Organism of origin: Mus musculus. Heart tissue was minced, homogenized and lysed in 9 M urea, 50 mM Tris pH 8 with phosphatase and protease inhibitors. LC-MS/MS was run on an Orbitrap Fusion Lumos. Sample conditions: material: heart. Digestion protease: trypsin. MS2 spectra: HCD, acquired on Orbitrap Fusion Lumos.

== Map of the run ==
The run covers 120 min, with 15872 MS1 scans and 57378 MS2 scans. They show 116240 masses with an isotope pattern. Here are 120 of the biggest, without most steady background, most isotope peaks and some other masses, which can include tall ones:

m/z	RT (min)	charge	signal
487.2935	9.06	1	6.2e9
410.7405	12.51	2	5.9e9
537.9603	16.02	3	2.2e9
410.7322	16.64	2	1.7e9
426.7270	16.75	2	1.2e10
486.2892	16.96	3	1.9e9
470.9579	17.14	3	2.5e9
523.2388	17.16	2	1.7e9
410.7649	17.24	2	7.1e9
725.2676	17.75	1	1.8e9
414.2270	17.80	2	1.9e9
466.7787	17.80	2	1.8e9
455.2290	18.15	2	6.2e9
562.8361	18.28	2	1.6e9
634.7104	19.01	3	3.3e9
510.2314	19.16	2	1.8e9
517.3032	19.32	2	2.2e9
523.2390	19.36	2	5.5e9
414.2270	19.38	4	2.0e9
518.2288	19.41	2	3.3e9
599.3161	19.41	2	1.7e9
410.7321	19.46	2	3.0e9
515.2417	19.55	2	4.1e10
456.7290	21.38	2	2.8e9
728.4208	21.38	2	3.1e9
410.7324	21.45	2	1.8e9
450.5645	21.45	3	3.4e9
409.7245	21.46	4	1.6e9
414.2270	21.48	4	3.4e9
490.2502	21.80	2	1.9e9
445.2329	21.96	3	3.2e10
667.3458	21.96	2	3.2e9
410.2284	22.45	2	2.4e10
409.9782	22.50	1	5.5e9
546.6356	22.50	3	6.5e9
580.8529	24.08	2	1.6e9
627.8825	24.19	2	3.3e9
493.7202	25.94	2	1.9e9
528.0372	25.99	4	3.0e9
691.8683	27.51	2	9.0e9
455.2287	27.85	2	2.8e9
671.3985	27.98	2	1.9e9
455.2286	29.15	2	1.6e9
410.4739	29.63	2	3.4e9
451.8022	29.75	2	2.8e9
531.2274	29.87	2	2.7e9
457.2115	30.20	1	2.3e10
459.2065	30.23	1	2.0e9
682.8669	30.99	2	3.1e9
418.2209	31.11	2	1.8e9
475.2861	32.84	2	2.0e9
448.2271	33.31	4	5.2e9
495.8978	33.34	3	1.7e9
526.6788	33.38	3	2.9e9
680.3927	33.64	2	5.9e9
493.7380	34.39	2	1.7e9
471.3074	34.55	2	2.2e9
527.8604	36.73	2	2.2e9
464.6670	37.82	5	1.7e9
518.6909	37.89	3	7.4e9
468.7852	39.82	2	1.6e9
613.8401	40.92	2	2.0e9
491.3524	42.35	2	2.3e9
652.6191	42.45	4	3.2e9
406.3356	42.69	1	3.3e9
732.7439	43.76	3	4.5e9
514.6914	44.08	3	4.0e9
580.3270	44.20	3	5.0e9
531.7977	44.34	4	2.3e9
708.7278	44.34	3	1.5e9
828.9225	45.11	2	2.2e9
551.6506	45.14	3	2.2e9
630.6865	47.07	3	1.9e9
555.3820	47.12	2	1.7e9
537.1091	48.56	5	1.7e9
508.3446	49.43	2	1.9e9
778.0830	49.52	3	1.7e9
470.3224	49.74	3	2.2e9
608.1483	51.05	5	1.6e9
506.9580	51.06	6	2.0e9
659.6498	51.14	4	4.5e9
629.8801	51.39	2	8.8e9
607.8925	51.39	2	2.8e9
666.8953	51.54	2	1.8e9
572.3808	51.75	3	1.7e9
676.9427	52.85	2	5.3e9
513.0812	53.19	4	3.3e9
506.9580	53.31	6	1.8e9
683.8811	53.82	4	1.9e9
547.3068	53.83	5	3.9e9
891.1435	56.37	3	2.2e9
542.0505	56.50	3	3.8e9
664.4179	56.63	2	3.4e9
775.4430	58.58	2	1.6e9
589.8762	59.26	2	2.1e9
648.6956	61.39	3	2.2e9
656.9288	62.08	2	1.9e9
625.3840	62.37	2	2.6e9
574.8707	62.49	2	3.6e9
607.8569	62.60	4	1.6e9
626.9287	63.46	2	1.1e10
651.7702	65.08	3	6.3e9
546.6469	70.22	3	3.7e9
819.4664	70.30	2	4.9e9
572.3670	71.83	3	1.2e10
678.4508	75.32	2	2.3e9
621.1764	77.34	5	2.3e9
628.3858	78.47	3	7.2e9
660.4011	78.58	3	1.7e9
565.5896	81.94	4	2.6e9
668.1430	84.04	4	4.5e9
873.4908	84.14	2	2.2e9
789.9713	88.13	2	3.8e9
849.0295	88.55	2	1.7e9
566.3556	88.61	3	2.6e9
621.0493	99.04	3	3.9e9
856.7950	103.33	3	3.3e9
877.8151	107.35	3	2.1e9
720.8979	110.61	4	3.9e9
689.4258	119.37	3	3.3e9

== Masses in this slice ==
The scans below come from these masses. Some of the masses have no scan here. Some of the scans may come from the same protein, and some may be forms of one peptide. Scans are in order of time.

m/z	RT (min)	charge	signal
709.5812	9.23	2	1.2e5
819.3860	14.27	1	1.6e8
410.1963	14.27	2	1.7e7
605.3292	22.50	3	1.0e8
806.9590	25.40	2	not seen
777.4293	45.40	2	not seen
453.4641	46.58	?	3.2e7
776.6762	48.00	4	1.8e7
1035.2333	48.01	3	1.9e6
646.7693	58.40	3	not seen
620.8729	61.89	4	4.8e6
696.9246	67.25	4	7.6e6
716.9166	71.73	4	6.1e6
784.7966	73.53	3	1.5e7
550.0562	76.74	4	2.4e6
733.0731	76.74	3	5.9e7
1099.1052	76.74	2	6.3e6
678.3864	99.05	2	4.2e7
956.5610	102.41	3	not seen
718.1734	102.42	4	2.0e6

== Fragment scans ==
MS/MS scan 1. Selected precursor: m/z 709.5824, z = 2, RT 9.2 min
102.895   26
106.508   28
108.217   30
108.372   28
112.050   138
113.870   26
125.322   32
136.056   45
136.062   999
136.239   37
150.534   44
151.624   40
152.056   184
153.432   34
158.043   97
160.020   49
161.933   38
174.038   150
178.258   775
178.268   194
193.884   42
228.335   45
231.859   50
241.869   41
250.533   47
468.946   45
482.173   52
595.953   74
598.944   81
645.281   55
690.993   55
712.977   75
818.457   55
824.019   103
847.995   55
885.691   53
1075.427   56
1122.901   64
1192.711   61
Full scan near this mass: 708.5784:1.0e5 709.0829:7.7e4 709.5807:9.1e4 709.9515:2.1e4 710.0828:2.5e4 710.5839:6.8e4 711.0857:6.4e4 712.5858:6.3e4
ID: no peptide assigned

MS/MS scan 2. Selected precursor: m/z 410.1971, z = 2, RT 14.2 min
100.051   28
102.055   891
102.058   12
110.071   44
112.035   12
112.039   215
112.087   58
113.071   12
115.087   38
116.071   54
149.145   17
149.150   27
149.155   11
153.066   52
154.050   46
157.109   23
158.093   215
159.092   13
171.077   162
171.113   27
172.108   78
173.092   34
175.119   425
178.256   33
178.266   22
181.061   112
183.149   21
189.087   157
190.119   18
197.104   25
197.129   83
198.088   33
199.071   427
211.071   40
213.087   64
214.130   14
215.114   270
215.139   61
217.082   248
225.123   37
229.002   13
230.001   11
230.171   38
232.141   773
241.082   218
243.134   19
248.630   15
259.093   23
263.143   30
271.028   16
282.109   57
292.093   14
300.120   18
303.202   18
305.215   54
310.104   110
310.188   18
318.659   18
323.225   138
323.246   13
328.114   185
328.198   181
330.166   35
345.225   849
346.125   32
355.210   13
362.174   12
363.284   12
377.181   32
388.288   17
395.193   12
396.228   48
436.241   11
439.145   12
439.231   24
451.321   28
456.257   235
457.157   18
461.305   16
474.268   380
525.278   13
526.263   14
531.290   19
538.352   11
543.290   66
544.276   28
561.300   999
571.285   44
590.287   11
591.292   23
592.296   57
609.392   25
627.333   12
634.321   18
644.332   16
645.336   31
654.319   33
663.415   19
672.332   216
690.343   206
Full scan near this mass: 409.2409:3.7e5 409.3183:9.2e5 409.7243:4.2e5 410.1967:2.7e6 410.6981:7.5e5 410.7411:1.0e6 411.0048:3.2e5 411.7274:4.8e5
ID: [+42.0106]-SESELGR (prob. 0.99)
Protein: MICOS complex subunit Mic10 (Micos10, Q7TNS2)
Assignments: {"y1": 175.12, "y2": 232.14, "y3": 345.23, "y4": 474.27, "y5": 561.30, "y6": 690.34, "b2": 259.09, "b3": 346.13, "y1-H2O": 157.11, "y1-NH3": 158.09, "y2-H2O": 214.13, "y2-NH3": 215.11, "y3-NH3": 328.20, "y4-H2O": 456.26, "y5-H2O": 543.29, "y5-NH3": 544.28, "y6-H2O": 672.33, "b2-H2O": 241.08, "b3-H2O": 328.11, "b4-H2O": 457.16, "a1": 102.06, "int(LG)": 171.11, "int(ES-CO)": 189.09, "int(ES-H2O)": 199.07, "int(EL-CO)": 215.14, "int(ES)": 217.08, "int(EL-H2O)": 225.12, "int(EL)": 243.13, "int(SEL)": 330.17, "immonium R-NH3": 112.09}

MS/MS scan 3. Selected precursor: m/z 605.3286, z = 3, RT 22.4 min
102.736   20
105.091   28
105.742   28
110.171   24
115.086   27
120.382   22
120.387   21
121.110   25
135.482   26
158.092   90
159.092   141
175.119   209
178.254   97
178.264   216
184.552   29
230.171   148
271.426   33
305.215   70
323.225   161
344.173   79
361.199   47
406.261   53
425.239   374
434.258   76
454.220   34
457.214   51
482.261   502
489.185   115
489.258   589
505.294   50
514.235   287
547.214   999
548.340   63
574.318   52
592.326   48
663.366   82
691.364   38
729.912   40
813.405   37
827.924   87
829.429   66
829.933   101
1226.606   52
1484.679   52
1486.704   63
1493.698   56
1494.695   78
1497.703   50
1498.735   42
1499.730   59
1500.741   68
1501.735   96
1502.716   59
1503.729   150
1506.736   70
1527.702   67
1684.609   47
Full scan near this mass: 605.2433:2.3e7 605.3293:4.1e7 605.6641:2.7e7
ID: [+304.2071]-EASAK[+304.2071]DDQWR (prob. 0.99)
Protein: Myomesin-1 (Myom1, Q62234)
Assignments: {"y1": 175.12, "y2": 361.20, "y3": 489.26, "b1": 434.26, "b2": 505.29, "b3": 592.33, "b4": 663.37, "b5²⁺": 548.34, "y1-NH3": 158.09, "y2-NH3": 344.17, "b3-H2O": 574.32, "a1": 406.26, "immonium W": 159.09, "tag ion": 305.22}

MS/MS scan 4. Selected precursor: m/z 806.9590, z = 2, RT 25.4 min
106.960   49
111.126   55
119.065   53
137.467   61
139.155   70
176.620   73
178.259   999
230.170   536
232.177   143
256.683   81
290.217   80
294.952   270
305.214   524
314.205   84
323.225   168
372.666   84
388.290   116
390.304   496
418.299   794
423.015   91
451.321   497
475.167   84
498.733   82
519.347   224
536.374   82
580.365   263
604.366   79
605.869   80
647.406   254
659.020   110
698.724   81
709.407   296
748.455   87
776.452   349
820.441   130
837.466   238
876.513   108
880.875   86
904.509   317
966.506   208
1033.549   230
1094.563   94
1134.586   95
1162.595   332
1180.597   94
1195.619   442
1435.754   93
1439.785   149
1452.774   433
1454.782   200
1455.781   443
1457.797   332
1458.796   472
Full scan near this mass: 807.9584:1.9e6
ID: [+304.2071]-ITQEQEEK[+304.2071] (prob. 0.99)
Protein: E3 ubiquitin-protein ligase TRIM63 (Trim63, Q38HM4)
Assignments: {"y1": 451.32, "y2": 580.37, "y3": 709.41, "y4": 837.47, "y5": 966.51, "y6": 1094.56, "y7": 1195.62, "b1": 418.30, "b2": 519.35, "b3": 647.41, "b4": 776.45, "b5": 904.51, "b6": 1033.55, "b7": 1162.60, "y4-NH3": 820.44, "a1": 390.30, "a4": 748.46, "a5": 876.51, "tag ion": 305.21}

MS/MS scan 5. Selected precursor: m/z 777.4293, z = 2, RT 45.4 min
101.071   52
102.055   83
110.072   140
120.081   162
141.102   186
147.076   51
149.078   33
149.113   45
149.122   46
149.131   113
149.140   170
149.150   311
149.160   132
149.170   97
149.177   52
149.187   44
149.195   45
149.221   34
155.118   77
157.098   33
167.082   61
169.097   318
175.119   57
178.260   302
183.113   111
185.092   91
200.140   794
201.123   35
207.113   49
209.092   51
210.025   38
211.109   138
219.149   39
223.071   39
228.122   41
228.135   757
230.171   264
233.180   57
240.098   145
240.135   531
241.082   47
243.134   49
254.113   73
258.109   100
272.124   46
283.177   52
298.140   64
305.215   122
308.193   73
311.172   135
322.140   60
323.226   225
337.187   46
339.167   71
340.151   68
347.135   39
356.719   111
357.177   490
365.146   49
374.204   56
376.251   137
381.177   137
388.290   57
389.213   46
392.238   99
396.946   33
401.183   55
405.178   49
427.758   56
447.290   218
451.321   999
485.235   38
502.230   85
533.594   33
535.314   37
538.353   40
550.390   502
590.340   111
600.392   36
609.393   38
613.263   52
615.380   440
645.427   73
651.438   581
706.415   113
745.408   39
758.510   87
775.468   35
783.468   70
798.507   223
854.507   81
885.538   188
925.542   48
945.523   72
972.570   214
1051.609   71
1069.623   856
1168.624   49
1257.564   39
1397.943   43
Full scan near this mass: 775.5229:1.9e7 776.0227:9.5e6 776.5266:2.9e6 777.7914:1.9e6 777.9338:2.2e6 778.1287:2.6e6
ID: NLEQPSSFTVK[+304.2071] (prob. 0.99)
Protein: Cadherin-5 (Cdh5, P55284)
Assignments: {"y1": 451.32, "y2": 550.39, "y3": 651.44, "y4": 798.51, "y5": 885.54, "y6": 972.57, "y7": 1069.62, "y7²⁺": 535.31, "b2": 228.14, "b3": 357.18, "b4": 485.24, "y7-H2O": 1051.61, "y8-H2O²⁺": 590.34, "b2-NH3": 211.11, "b3-H2O": 339.17, "b3-NH3": 340.15, "a2": 200.14, "int(PS-CO)": 157.10, "int(PS-H2O)": 167.08, "int(TV-H2O)": 183.11, "int(PS)": 185.09, "int(TV)": 201.12, "int(EQ-H2O)": 240.10, "int(LE)": 243.13, "int(PSS-H2O)": 254.11, "int(EQ)": 258.11, "int(PSS)": 272.12, "int(SSF)": 322.14, "immonium Q": 101.07, "immonium E": 102.06, "immonium F": 120.08, "tag ion": 305.22}

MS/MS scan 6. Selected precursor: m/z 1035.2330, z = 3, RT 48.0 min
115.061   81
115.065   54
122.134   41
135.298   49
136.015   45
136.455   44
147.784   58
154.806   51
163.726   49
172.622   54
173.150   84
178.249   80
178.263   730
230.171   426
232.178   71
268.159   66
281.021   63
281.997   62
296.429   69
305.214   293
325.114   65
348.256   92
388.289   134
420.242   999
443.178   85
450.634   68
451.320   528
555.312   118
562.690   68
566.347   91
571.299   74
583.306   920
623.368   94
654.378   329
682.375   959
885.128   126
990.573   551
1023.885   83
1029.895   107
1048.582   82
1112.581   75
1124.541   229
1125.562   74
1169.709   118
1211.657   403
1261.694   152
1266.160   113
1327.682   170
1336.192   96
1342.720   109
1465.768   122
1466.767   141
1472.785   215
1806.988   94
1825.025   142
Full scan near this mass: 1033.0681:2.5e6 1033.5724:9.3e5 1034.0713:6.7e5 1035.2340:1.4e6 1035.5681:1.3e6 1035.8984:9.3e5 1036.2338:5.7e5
ID: [+304.2071]-DYVPTEDSPRLEVENK[+304.2071]GDK[+304.2071] (prob. 0.90)
Protein: Myomesin-1 (Myom1, Q62234)
Assignments: {"y1": 451.32, "y2": 566.35, "y3": 623.37, "y5": 1169.71, "y12²⁺": 990.57, "y16²⁺": 1211.66, "y18²⁺": 1342.72, "b1": 420.24, "b2": 583.31, "b3": 682.38, "b7": 1124.54, "a2": 555.31, "a3": 654.38, "int(PTED)": 443.18, "tag ion": 305.21}

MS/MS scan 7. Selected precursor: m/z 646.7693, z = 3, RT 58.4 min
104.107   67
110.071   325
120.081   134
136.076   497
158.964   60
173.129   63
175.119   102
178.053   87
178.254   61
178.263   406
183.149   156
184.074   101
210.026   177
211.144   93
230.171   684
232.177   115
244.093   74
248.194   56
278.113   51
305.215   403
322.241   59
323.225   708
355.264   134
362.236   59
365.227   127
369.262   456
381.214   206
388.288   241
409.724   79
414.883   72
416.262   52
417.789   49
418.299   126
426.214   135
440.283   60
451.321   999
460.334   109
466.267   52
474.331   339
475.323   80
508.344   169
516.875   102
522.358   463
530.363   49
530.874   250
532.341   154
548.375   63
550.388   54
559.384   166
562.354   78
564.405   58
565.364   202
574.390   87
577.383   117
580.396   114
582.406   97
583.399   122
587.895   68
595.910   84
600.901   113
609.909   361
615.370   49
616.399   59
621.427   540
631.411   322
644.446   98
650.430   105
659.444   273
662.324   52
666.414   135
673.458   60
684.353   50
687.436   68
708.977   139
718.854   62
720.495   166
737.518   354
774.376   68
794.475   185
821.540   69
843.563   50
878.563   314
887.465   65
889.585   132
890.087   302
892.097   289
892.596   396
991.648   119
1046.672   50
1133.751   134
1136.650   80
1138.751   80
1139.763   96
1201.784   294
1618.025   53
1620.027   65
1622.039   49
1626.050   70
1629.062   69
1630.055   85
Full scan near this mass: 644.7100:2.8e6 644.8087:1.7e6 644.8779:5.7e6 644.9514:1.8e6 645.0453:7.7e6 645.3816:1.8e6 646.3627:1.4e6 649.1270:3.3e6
ID: [+304.2071]-K[+304.2071]PLIGTVVAK[+304.2071] (prob. 0.99)
Protein: Cadherin-5 (Cdh5, P55284)
Assignments: {"y1": 451.32, "y2": 522.36, "y3": 621.43, "y4": 720.50, "y5": 821.54, "y6": 878.56, "y7": 991.65, "y9": 1201.78, "b1": 737.52, "b1²⁺": 369.26, "b2²⁺": 417.79, "b3²⁺": 474.33, "b4²⁺": 530.87, "b5²⁺": 559.38, "b6²⁺": 609.91, "b7²⁺": 659.44, "b8²⁺": 708.98, "b6-H2O²⁺": 600.90, "tag ion": 305.22}

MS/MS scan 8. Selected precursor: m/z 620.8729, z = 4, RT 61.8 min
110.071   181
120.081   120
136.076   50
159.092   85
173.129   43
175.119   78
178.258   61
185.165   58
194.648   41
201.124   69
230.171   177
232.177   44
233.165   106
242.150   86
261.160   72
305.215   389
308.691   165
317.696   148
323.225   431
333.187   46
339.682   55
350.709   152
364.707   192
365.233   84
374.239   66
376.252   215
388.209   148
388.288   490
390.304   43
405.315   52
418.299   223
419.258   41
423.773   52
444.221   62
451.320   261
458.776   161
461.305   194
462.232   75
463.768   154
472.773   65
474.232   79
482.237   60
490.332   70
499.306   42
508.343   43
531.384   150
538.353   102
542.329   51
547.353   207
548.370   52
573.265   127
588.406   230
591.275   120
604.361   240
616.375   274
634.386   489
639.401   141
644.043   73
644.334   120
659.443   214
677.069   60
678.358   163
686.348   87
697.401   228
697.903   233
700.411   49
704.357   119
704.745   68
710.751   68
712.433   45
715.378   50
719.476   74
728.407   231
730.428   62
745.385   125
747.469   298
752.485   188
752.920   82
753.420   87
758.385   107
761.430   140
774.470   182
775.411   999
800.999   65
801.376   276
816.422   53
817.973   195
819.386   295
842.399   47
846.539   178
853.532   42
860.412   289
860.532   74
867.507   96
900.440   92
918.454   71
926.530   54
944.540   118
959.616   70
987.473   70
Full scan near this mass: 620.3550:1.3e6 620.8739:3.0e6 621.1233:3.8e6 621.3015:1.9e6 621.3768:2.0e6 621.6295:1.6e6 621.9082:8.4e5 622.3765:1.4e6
ID: K[+304.2071]NSLVLQWK[+304.2071]PPVYSGR (prob. 0.99)
Protein: Myomesin-1 (Myom1, Q62234)
Assignments: {"y1": 175.12, "y4": 482.24, "y6": 678.36, "y6²⁺": 339.68, "y7": 775.41, "y7²⁺": 388.21, "y8²⁺": 604.36, "y9²⁺": 697.40, "y10²⁺": 761.43, "y11²⁺": 817.97, "y12²⁺": 867.51, "b2": 547.35, "b3": 634.39, "b3²⁺": 317.70, "b4": 747.47, "b4²⁺": 374.24, "b5": 846.54, "b5²⁺": 423.77, "b6": 959.62, "b9²⁺": 853.53, "y7-NH3": 758.39, "y10-NH3²⁺": 752.92, "b3-H2O²⁺": 308.69, "b4-H2O²⁺": 365.23, "a1": 405.32, "a4": 719.48, "int(LQWK[+304.2071])": 860.53, "immonium Y": 136.08, "immonium W": 159.09, "tag ion": 305.22, "y9²⁺ iso1": 697.90, "y10-NH3²⁺ iso1": 753.42}

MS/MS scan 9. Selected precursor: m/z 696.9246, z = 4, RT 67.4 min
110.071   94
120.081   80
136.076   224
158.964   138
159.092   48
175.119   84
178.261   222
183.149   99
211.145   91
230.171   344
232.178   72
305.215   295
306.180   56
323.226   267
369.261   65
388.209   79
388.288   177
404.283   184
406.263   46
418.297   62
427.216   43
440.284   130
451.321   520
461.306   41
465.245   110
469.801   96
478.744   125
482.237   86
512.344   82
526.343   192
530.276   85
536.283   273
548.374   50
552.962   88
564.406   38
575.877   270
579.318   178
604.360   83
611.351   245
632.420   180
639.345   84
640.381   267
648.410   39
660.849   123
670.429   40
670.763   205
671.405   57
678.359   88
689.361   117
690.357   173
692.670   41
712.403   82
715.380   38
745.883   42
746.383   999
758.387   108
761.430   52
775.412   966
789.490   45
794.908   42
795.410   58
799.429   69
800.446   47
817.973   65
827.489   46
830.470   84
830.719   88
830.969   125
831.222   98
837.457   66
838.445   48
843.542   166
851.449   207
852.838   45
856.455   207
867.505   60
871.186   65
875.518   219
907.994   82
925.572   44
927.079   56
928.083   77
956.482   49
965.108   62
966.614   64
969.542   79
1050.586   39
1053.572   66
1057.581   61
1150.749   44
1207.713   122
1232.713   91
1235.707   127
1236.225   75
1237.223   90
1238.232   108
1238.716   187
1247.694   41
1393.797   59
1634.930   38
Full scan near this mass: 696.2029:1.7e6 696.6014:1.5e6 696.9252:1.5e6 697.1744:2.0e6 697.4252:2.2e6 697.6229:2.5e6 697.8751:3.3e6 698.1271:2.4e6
Compared with scan 8, the neutral mass is about 304.21 Da heavier. Shared peaks include that scan's y4, y6, y7, y7²⁺, y8²⁺, y10²⁺, y11²⁺ and y12²⁺. Shifted by that mass, divided by the ion's charge: scan 8's b3²⁺ to 469.80, b4²⁺ to 526.34, b5 to 1150.75, b5²⁺ to 575.88.
ID: [+304.2071]-K[+304.2071]NSLVLQWK[+304.2071]PPVYSGR (prob. 0.99)
Protein: Myomesin-1 (Myom1, Q62234)
Assignments: {"y1": 175.12, "y4": 482.24, "y6": 678.36, "y7": 775.41, "y7²⁺": 388.21, "y8": 1207.71, "y8²⁺": 604.36, "y9": 1393.80, "y10²⁺": 761.43, "y11": 1634.93, "y11²⁺": 817.97, "y12²⁺": 867.51, "b1²⁺": 369.26, "b3²⁺": 469.80, "b4²⁺": 526.34, "b5": 1150.75, "b5²⁺": 575.88, "b6²⁺": 632.42, "b8²⁺": 789.49, "b9³⁺": 670.76, "y7-NH3": 758.39, "precursor-NH3⁴⁺": 692.67, "immonium Y": 136.08, "immonium W": 159.09, "tag ion": 305.22}

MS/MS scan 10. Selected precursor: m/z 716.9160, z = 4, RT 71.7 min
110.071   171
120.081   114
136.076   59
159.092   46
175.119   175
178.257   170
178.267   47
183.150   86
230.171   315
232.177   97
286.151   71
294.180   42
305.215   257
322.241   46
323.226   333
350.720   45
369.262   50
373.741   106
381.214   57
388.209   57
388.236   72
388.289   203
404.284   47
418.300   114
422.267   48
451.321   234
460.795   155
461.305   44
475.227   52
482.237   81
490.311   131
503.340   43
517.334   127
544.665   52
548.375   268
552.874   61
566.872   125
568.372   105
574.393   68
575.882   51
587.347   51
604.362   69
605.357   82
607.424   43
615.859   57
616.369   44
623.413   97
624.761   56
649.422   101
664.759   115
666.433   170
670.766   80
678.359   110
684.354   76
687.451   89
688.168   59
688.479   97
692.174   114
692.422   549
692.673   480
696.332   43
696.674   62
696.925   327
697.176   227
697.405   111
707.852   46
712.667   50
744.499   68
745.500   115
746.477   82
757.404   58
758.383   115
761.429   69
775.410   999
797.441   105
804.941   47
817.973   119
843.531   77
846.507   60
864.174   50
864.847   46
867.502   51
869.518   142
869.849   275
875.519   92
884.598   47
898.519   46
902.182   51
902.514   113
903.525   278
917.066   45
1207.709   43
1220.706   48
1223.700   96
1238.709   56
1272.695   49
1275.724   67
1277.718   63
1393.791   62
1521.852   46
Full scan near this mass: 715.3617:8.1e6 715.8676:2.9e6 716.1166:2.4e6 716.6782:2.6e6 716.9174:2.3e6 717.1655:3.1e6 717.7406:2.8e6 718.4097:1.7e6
Relative to scan 9, the neutral mass is about 79.97 Da heavier. Shared peaks include scan 9's y7, y7²⁺, y8, y8²⁺, y9, y10²⁺, y11²⁺ and y12²⁺. Shifted by that mass, divided by the ion's charge: that scan's b5²⁺ to 615.86.
ID: [+304.2071]-K[+304.2071]NS[+79.9663]LVLQWK[+304.2071]PPVYSGR (prob. 0.98)
Protein: Myomesin-1 (Myom1, Q62234)
Assignments: {"y1": 175.12, "y4": 482.24, "y6": 678.36, "y7": 775.41, "y7²⁺": 388.21, "y8": 1207.71, "y8²⁺": 604.36, "y9": 1393.79, "y9²⁺": 697.41, "y10": 1521.85, "y10²⁺": 761.43, "y11²⁺": 817.97, "y12²⁺": 867.50, "y13³⁺": 616.37, "b1²⁺": 369.26, "b5²⁺": 615.86, "y7-H2O": 757.40, "y7-NH3": 758.38, "b3-H3PO4²⁺": 460.80, "b4-H3PO4²⁺": 517.33, "b5-H3PO4²⁺": 566.87, "b6-H3PO4²⁺": 623.41, "precursor-H3PO4⁴⁺": 692.42, "int(PPV)": 294.18, "immonium Y": 136.08, "immonium W": 159.09, "tag ion": 305.22, "precursor-H3PO4⁴⁺ iso1": 692.67}

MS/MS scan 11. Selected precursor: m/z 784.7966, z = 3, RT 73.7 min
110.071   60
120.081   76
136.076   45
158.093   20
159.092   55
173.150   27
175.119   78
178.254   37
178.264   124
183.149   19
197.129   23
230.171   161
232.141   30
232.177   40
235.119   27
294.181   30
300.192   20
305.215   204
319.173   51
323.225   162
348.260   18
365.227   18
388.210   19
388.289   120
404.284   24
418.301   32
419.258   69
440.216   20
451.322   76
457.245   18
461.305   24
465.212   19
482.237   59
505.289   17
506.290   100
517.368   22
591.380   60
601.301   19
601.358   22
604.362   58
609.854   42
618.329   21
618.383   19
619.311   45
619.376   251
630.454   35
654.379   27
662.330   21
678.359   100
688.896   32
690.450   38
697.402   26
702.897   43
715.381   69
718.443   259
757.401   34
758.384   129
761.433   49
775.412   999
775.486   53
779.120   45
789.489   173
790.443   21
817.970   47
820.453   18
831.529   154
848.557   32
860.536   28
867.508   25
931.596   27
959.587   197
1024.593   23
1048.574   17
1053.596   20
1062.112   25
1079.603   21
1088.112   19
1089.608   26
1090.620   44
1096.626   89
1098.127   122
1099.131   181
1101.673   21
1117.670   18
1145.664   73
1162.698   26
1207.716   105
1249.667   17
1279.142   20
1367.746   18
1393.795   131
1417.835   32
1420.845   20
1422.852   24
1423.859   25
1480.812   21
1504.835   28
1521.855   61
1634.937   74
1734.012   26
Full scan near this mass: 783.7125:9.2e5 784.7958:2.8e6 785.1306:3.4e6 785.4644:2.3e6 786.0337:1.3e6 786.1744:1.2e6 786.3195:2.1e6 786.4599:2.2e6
Against scan 8, this peptide measures about 128.09 Da lighter. Recurring here: scan 8's y6, y7, y7²⁺, y8²⁺, y9²⁺, y10²⁺, y11²⁺ and y12²⁺. Shifted by that mass: that scan's b2 to 419.26 (b1 here), b3 to 506.29 (b2 here), b4 to 619.38 (b3 here), b5 to 718.44 (b4 here), b6 to 831.53 (b5 here).
ID: [+304.2071]-NSLVLQWK[+304.2071]PPVYSGR (prob. 0.99)
Protein: Myomesin-1 (Myom1, Q62234)
Assignments: {"y1": 175.12, "y2": 232.14, "y3": 319.17, "y4": 482.24, "y6": 678.36, "y7": 775.41, "y7²⁺": 388.21, "y8": 1207.72, "y8²⁺": 604.36, "y9": 1393.80, "y9²⁺": 697.40, "y10": 1521.86, "y10²⁺": 761.43, "y11": 1634.94, "y11²⁺": 817.97, "y12": 1734.01, "y12²⁺": 867.51, "b1": 419.26, "b2": 506.29, "b3": 619.38, "b4": 718.44, "b5": 831.53, "b6": 959.59, "b7": 1145.66, "b8²⁺": 789.49, "y1-NH3": 158.09, "y4-NH3": 465.21, "y7-H2O": 757.40, "y7-NH3": 758.38, "y10-NH3": 1504.84, "a3": 591.38, "a4": 690.45, "a6": 931.60, "a7": 1117.67, "precursor-NH3³⁺": 779.12, "int(PV)": 197.13, "int(PPV)": 294.18, "int(SLV)": 300.19, "int(PPVY)": 457.25, "int(PPVYSG)": 601.30, "int(LQWK[+304.2071])": 860.54, "immonium Y": 136.08, "immonium W": 159.09, "tag ion": 305.22}

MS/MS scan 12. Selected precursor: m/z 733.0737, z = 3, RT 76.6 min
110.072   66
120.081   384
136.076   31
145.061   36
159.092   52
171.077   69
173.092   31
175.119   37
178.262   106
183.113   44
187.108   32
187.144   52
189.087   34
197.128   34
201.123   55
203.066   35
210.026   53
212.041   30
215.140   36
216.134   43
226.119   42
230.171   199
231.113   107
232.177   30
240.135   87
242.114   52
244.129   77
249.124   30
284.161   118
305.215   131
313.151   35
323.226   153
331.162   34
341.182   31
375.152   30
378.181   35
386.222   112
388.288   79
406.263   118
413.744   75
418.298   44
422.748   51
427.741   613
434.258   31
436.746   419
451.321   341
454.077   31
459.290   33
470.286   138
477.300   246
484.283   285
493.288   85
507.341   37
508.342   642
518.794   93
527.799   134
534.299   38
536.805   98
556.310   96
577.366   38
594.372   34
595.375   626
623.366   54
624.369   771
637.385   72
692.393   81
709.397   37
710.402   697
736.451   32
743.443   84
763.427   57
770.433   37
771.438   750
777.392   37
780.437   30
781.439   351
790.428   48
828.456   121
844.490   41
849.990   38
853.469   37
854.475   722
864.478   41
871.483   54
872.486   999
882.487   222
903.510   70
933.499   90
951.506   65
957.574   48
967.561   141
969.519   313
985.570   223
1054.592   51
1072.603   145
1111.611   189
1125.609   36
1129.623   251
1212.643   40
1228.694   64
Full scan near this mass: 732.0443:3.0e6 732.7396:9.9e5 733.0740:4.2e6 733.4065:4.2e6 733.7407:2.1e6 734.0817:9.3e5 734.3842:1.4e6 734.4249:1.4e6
ID: [+304.2071]-TAFFTISGVSTADSGK[+304.2071] (prob. 0.99)
Protein: Myomesin-1 (Myom1, Q62234)
Assignments: {"y1": 451.32, "y2": 508.34, "y3": 595.38, "y4": 710.40, "y5": 781.44, "y6": 882.49, "y7": 969.52, "y9": 1125.61, "y10": 1212.64, "b1": 406.26, "b2": 477.30, "b3": 624.37, "b4": 771.44, "b5": 872.49, "b6": 985.57, "b7": 1072.60, "b8": 1129.62, "b9": 1228.69, "y3-H2O": 577.37, "y4-H2O": 692.39, "y5-H2O": 763.43, "y6-H2O": 864.48, "y7-H2O": 951.51, "b2-H2O": 459.29, "b5-H2O": 854.48, "b6-H2O": 967.56, "b7-H2O": 1054.59, "b8-H2O": 1111.61, "a4": 743.44, "a5": 844.49, "a6": 957.57, "int(SG)": 145.06, "int(ST-H2O)": 171.08, "int(TA)": 173.09, "int(IS-H2O)": 183.11, "int(VS)": 187.11, "int(TI-CO)": 187.14, "int(ST)": 189.09, "int(TI-H2O)": 197.13, "int(IS)": 201.12, "int(DS)": 203.07, "int(TI)": 215.14, "int(SGV-H2O)": 226.12, "int(FT-H2O)": 231.11, "int(SGV)": 244.13, "int(FT)": 249.12, "int(SGVS)": 331.16, "int(STAD)": 375.15, "immonium F": 120.08, "tag ion": 305.22}

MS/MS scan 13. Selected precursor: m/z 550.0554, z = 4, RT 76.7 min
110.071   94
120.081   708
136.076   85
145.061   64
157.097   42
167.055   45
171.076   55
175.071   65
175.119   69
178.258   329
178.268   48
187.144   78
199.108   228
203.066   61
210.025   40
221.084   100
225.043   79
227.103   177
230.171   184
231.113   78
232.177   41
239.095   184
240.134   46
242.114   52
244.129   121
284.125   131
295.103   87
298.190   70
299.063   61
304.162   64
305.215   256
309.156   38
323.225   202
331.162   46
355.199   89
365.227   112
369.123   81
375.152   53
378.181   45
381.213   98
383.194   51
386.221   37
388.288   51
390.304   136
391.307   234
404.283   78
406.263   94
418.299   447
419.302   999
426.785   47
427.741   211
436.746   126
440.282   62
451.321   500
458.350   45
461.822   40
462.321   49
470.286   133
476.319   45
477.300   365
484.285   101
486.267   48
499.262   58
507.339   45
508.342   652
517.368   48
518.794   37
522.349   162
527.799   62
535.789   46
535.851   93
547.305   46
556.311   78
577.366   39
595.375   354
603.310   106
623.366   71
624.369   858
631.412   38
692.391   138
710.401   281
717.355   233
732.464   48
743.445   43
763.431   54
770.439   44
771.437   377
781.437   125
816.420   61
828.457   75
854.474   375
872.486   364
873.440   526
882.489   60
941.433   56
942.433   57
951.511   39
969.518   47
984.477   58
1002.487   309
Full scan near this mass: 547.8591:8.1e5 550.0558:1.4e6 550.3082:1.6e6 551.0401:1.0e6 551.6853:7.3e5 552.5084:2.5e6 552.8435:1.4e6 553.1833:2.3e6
Same neutral mass as scan 12, at another charge and at about the same time. The peaks in common include scan 12's b5, y1, y2, y3, y4, y5, y6 and y7.
ID: [+304.2071]-TAFFTISGVSTADSGK[+304.2071] (prob. 0.99)
Protein: Myomesin-1 (Myom1, Q62234)
Assignments: {"y1": 451.32, "y2": 508.34, "y3": 595.38, "y3²⁺": 298.19, "y4": 710.40, "y5": 781.44, "y6": 882.49, "y7": 969.52, "b1": 406.26, "b2": 477.30, "b3": 624.37, "b4": 771.44, "b5": 872.49, "y3-H2O": 577.37, "y4-H2O": 692.39, "y5-H2O": 763.43, "y7-H2O": 951.51, "b5-H2O": 854.47, "a4": 743.45, "int(SGV)": 244.13, "int(SGVS)": 331.16, "int(STAD)": 375.15, "immonium F": 120.08, "tag ion": 305.22}

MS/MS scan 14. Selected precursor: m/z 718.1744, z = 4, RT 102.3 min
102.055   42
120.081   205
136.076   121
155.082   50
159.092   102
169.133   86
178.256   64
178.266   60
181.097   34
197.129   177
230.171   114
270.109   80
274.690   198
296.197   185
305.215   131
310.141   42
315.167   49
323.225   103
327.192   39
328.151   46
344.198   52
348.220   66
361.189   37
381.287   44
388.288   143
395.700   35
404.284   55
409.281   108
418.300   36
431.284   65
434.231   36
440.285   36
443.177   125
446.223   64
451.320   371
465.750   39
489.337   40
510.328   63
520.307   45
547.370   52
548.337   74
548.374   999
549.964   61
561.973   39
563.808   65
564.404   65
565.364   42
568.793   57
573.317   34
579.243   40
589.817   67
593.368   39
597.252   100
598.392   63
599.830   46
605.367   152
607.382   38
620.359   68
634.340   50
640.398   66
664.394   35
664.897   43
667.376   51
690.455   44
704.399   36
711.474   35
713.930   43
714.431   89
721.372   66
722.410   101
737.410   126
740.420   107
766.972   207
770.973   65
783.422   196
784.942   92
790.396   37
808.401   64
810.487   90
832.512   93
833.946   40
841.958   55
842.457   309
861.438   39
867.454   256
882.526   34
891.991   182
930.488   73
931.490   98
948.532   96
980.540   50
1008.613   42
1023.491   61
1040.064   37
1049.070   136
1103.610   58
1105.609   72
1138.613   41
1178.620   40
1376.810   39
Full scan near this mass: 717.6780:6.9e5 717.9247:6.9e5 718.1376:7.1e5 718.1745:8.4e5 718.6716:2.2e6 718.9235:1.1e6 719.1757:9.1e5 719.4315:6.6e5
ID: [+304.2071]-VSEYFLTALIVDK[+304.2071]NTNK[+304.2071] picked at isotope +2 (prob. 0.80); [+304.2071]-VSEYFLTALIVDK[+304.2071]N[+0.9840]TNK[+304.2071] picked at isotope +1 (prob. 0.05)
Protein: Cadherin-5 (Cdh5, P55284)
Assignments, assuming the first: {"y1": 451.32, "y2": 565.36, "y6²⁺": 664.39, "y7²⁺": 713.93, "b1": 404.28, "b3": 620.36, "b4": 783.42, "b5": 930.49, "y2-NH3": 548.34, "immonium E": 102.06, "immonium F": 120.08, "immonium Y": 136.08, "tag ion": 305.22, "y6²⁺ iso1": 664.90, "y7²⁺ iso1": 714.43, "b5 iso1": 931.49}

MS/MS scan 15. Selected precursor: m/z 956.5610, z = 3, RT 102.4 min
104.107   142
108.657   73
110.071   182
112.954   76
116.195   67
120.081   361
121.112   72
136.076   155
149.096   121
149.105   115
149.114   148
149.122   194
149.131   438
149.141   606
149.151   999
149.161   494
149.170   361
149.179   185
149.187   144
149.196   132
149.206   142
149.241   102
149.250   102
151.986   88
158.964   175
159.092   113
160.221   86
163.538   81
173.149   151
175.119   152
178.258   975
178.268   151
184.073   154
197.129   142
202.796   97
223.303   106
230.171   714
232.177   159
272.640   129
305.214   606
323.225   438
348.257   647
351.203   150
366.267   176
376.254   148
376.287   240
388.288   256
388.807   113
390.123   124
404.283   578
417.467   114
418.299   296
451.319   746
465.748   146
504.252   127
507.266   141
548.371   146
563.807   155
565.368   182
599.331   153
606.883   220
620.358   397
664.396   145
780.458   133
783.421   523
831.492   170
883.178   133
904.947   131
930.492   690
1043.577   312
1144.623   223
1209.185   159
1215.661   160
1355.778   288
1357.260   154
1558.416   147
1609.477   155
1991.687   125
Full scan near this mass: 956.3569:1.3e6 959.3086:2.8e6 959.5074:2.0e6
ID: [+304.2071]-VSEYFLTALIVDK[+304.2071]NTNK[+304.2071] (prob. 0.99)
Protein: Cadherin-5 (Cdh5, P55284)
Assignments: {"y1": 451.32, "y2": 565.37, "y4": 780.46, "y5²⁺": 606.88, "y6²⁺": 664.40, "b1": 404.28, "b3": 620.36, "b4": 783.42, "b5": 930.49, "b6": 1043.58, "b7": 1144.62, "b8": 1215.66, "b16²⁺": 1209.19, "a1": 376.29, "immonium F": 120.08, "immonium Y": 136.08, "tag ion": 305.21}

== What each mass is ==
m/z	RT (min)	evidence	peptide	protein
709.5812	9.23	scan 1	not assigned	-
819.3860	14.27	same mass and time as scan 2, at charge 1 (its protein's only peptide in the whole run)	[+42.0106]-SESELGR	Micos10 (rests on one peptide)
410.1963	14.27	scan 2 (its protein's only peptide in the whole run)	[+42.0106]-SESELGR	Micos10 (rests on one peptide)
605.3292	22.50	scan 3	[+304.2071]-EASAK[+304.2071]DDQWR	Myom1
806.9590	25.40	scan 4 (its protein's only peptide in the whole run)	[+304.2071]-ITQEQEEK[+304.2071]	Trim63 (rests on one peptide)
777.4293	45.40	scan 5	NLEQPSSFTVK[+304.2071]	Cdh5
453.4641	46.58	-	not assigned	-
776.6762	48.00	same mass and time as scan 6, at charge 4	[+304.2071]-DYVPTEDSPRLEVENK[+304.2071]GDK[+304.2071]	Myom1
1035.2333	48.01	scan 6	[+304.2071]-DYVPTEDSPRLEVENK[+304.2071]GDK[+304.2071]	Myom1
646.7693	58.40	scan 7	[+304.2071]-K[+304.2071]PLIGTVVAK[+304.2071]	Cdh5
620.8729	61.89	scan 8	K[+304.2071]NSLVLQWK[+304.2071]PPVYSGR	Myom1
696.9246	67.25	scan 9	[+304.2071]-K[+304.2071]NSLVLQWK[+304.2071]PPVYSGR	Myom1
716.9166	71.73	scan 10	[+304.2071]-K[+304.2071]NS[+79.9663]LVLQWK[+304.2071]PPVYSGR	Myom1
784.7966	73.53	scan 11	[+304.2071]-NSLVLQWK[+304.2071]PPVYSGR	Myom1
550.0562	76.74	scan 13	[+304.2071]-TAFFTISGVSTADSGK[+304.2071]	Myom1
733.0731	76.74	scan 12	[+304.2071]-TAFFTISGVSTADSGK[+304.2071]	Myom1
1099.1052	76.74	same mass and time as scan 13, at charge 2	[+304.2071]-TAFFTISGVSTADSGK[+304.2071]	Myom1
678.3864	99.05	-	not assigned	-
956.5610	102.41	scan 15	[+304.2071]-VSEYFLTALIVDK[+304.2071]NTNK[+304.2071]	Cdh5
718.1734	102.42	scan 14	[+304.2071]-VSEYFLTALIVDK[+304.2071]NTNK[+304.2071] picked at isotope +2 (uncertain)	Cdh5

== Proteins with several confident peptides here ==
- Scans 3, 6, 8, 9, 10, 11, 12 and 13: 5 peptides of Myomesin-1 (Myom1, Q62234). These scans cover residues 1034-1049, 1061-1070, 1156-1174 and 1610-1625 of its 1667 residues.
- Scans 5, 7, 14 and 15: 3 peptides of Cadherin-5 (Cdh5, P55284). These scans cover residues 111-138 and 386-395 of its 784 residues.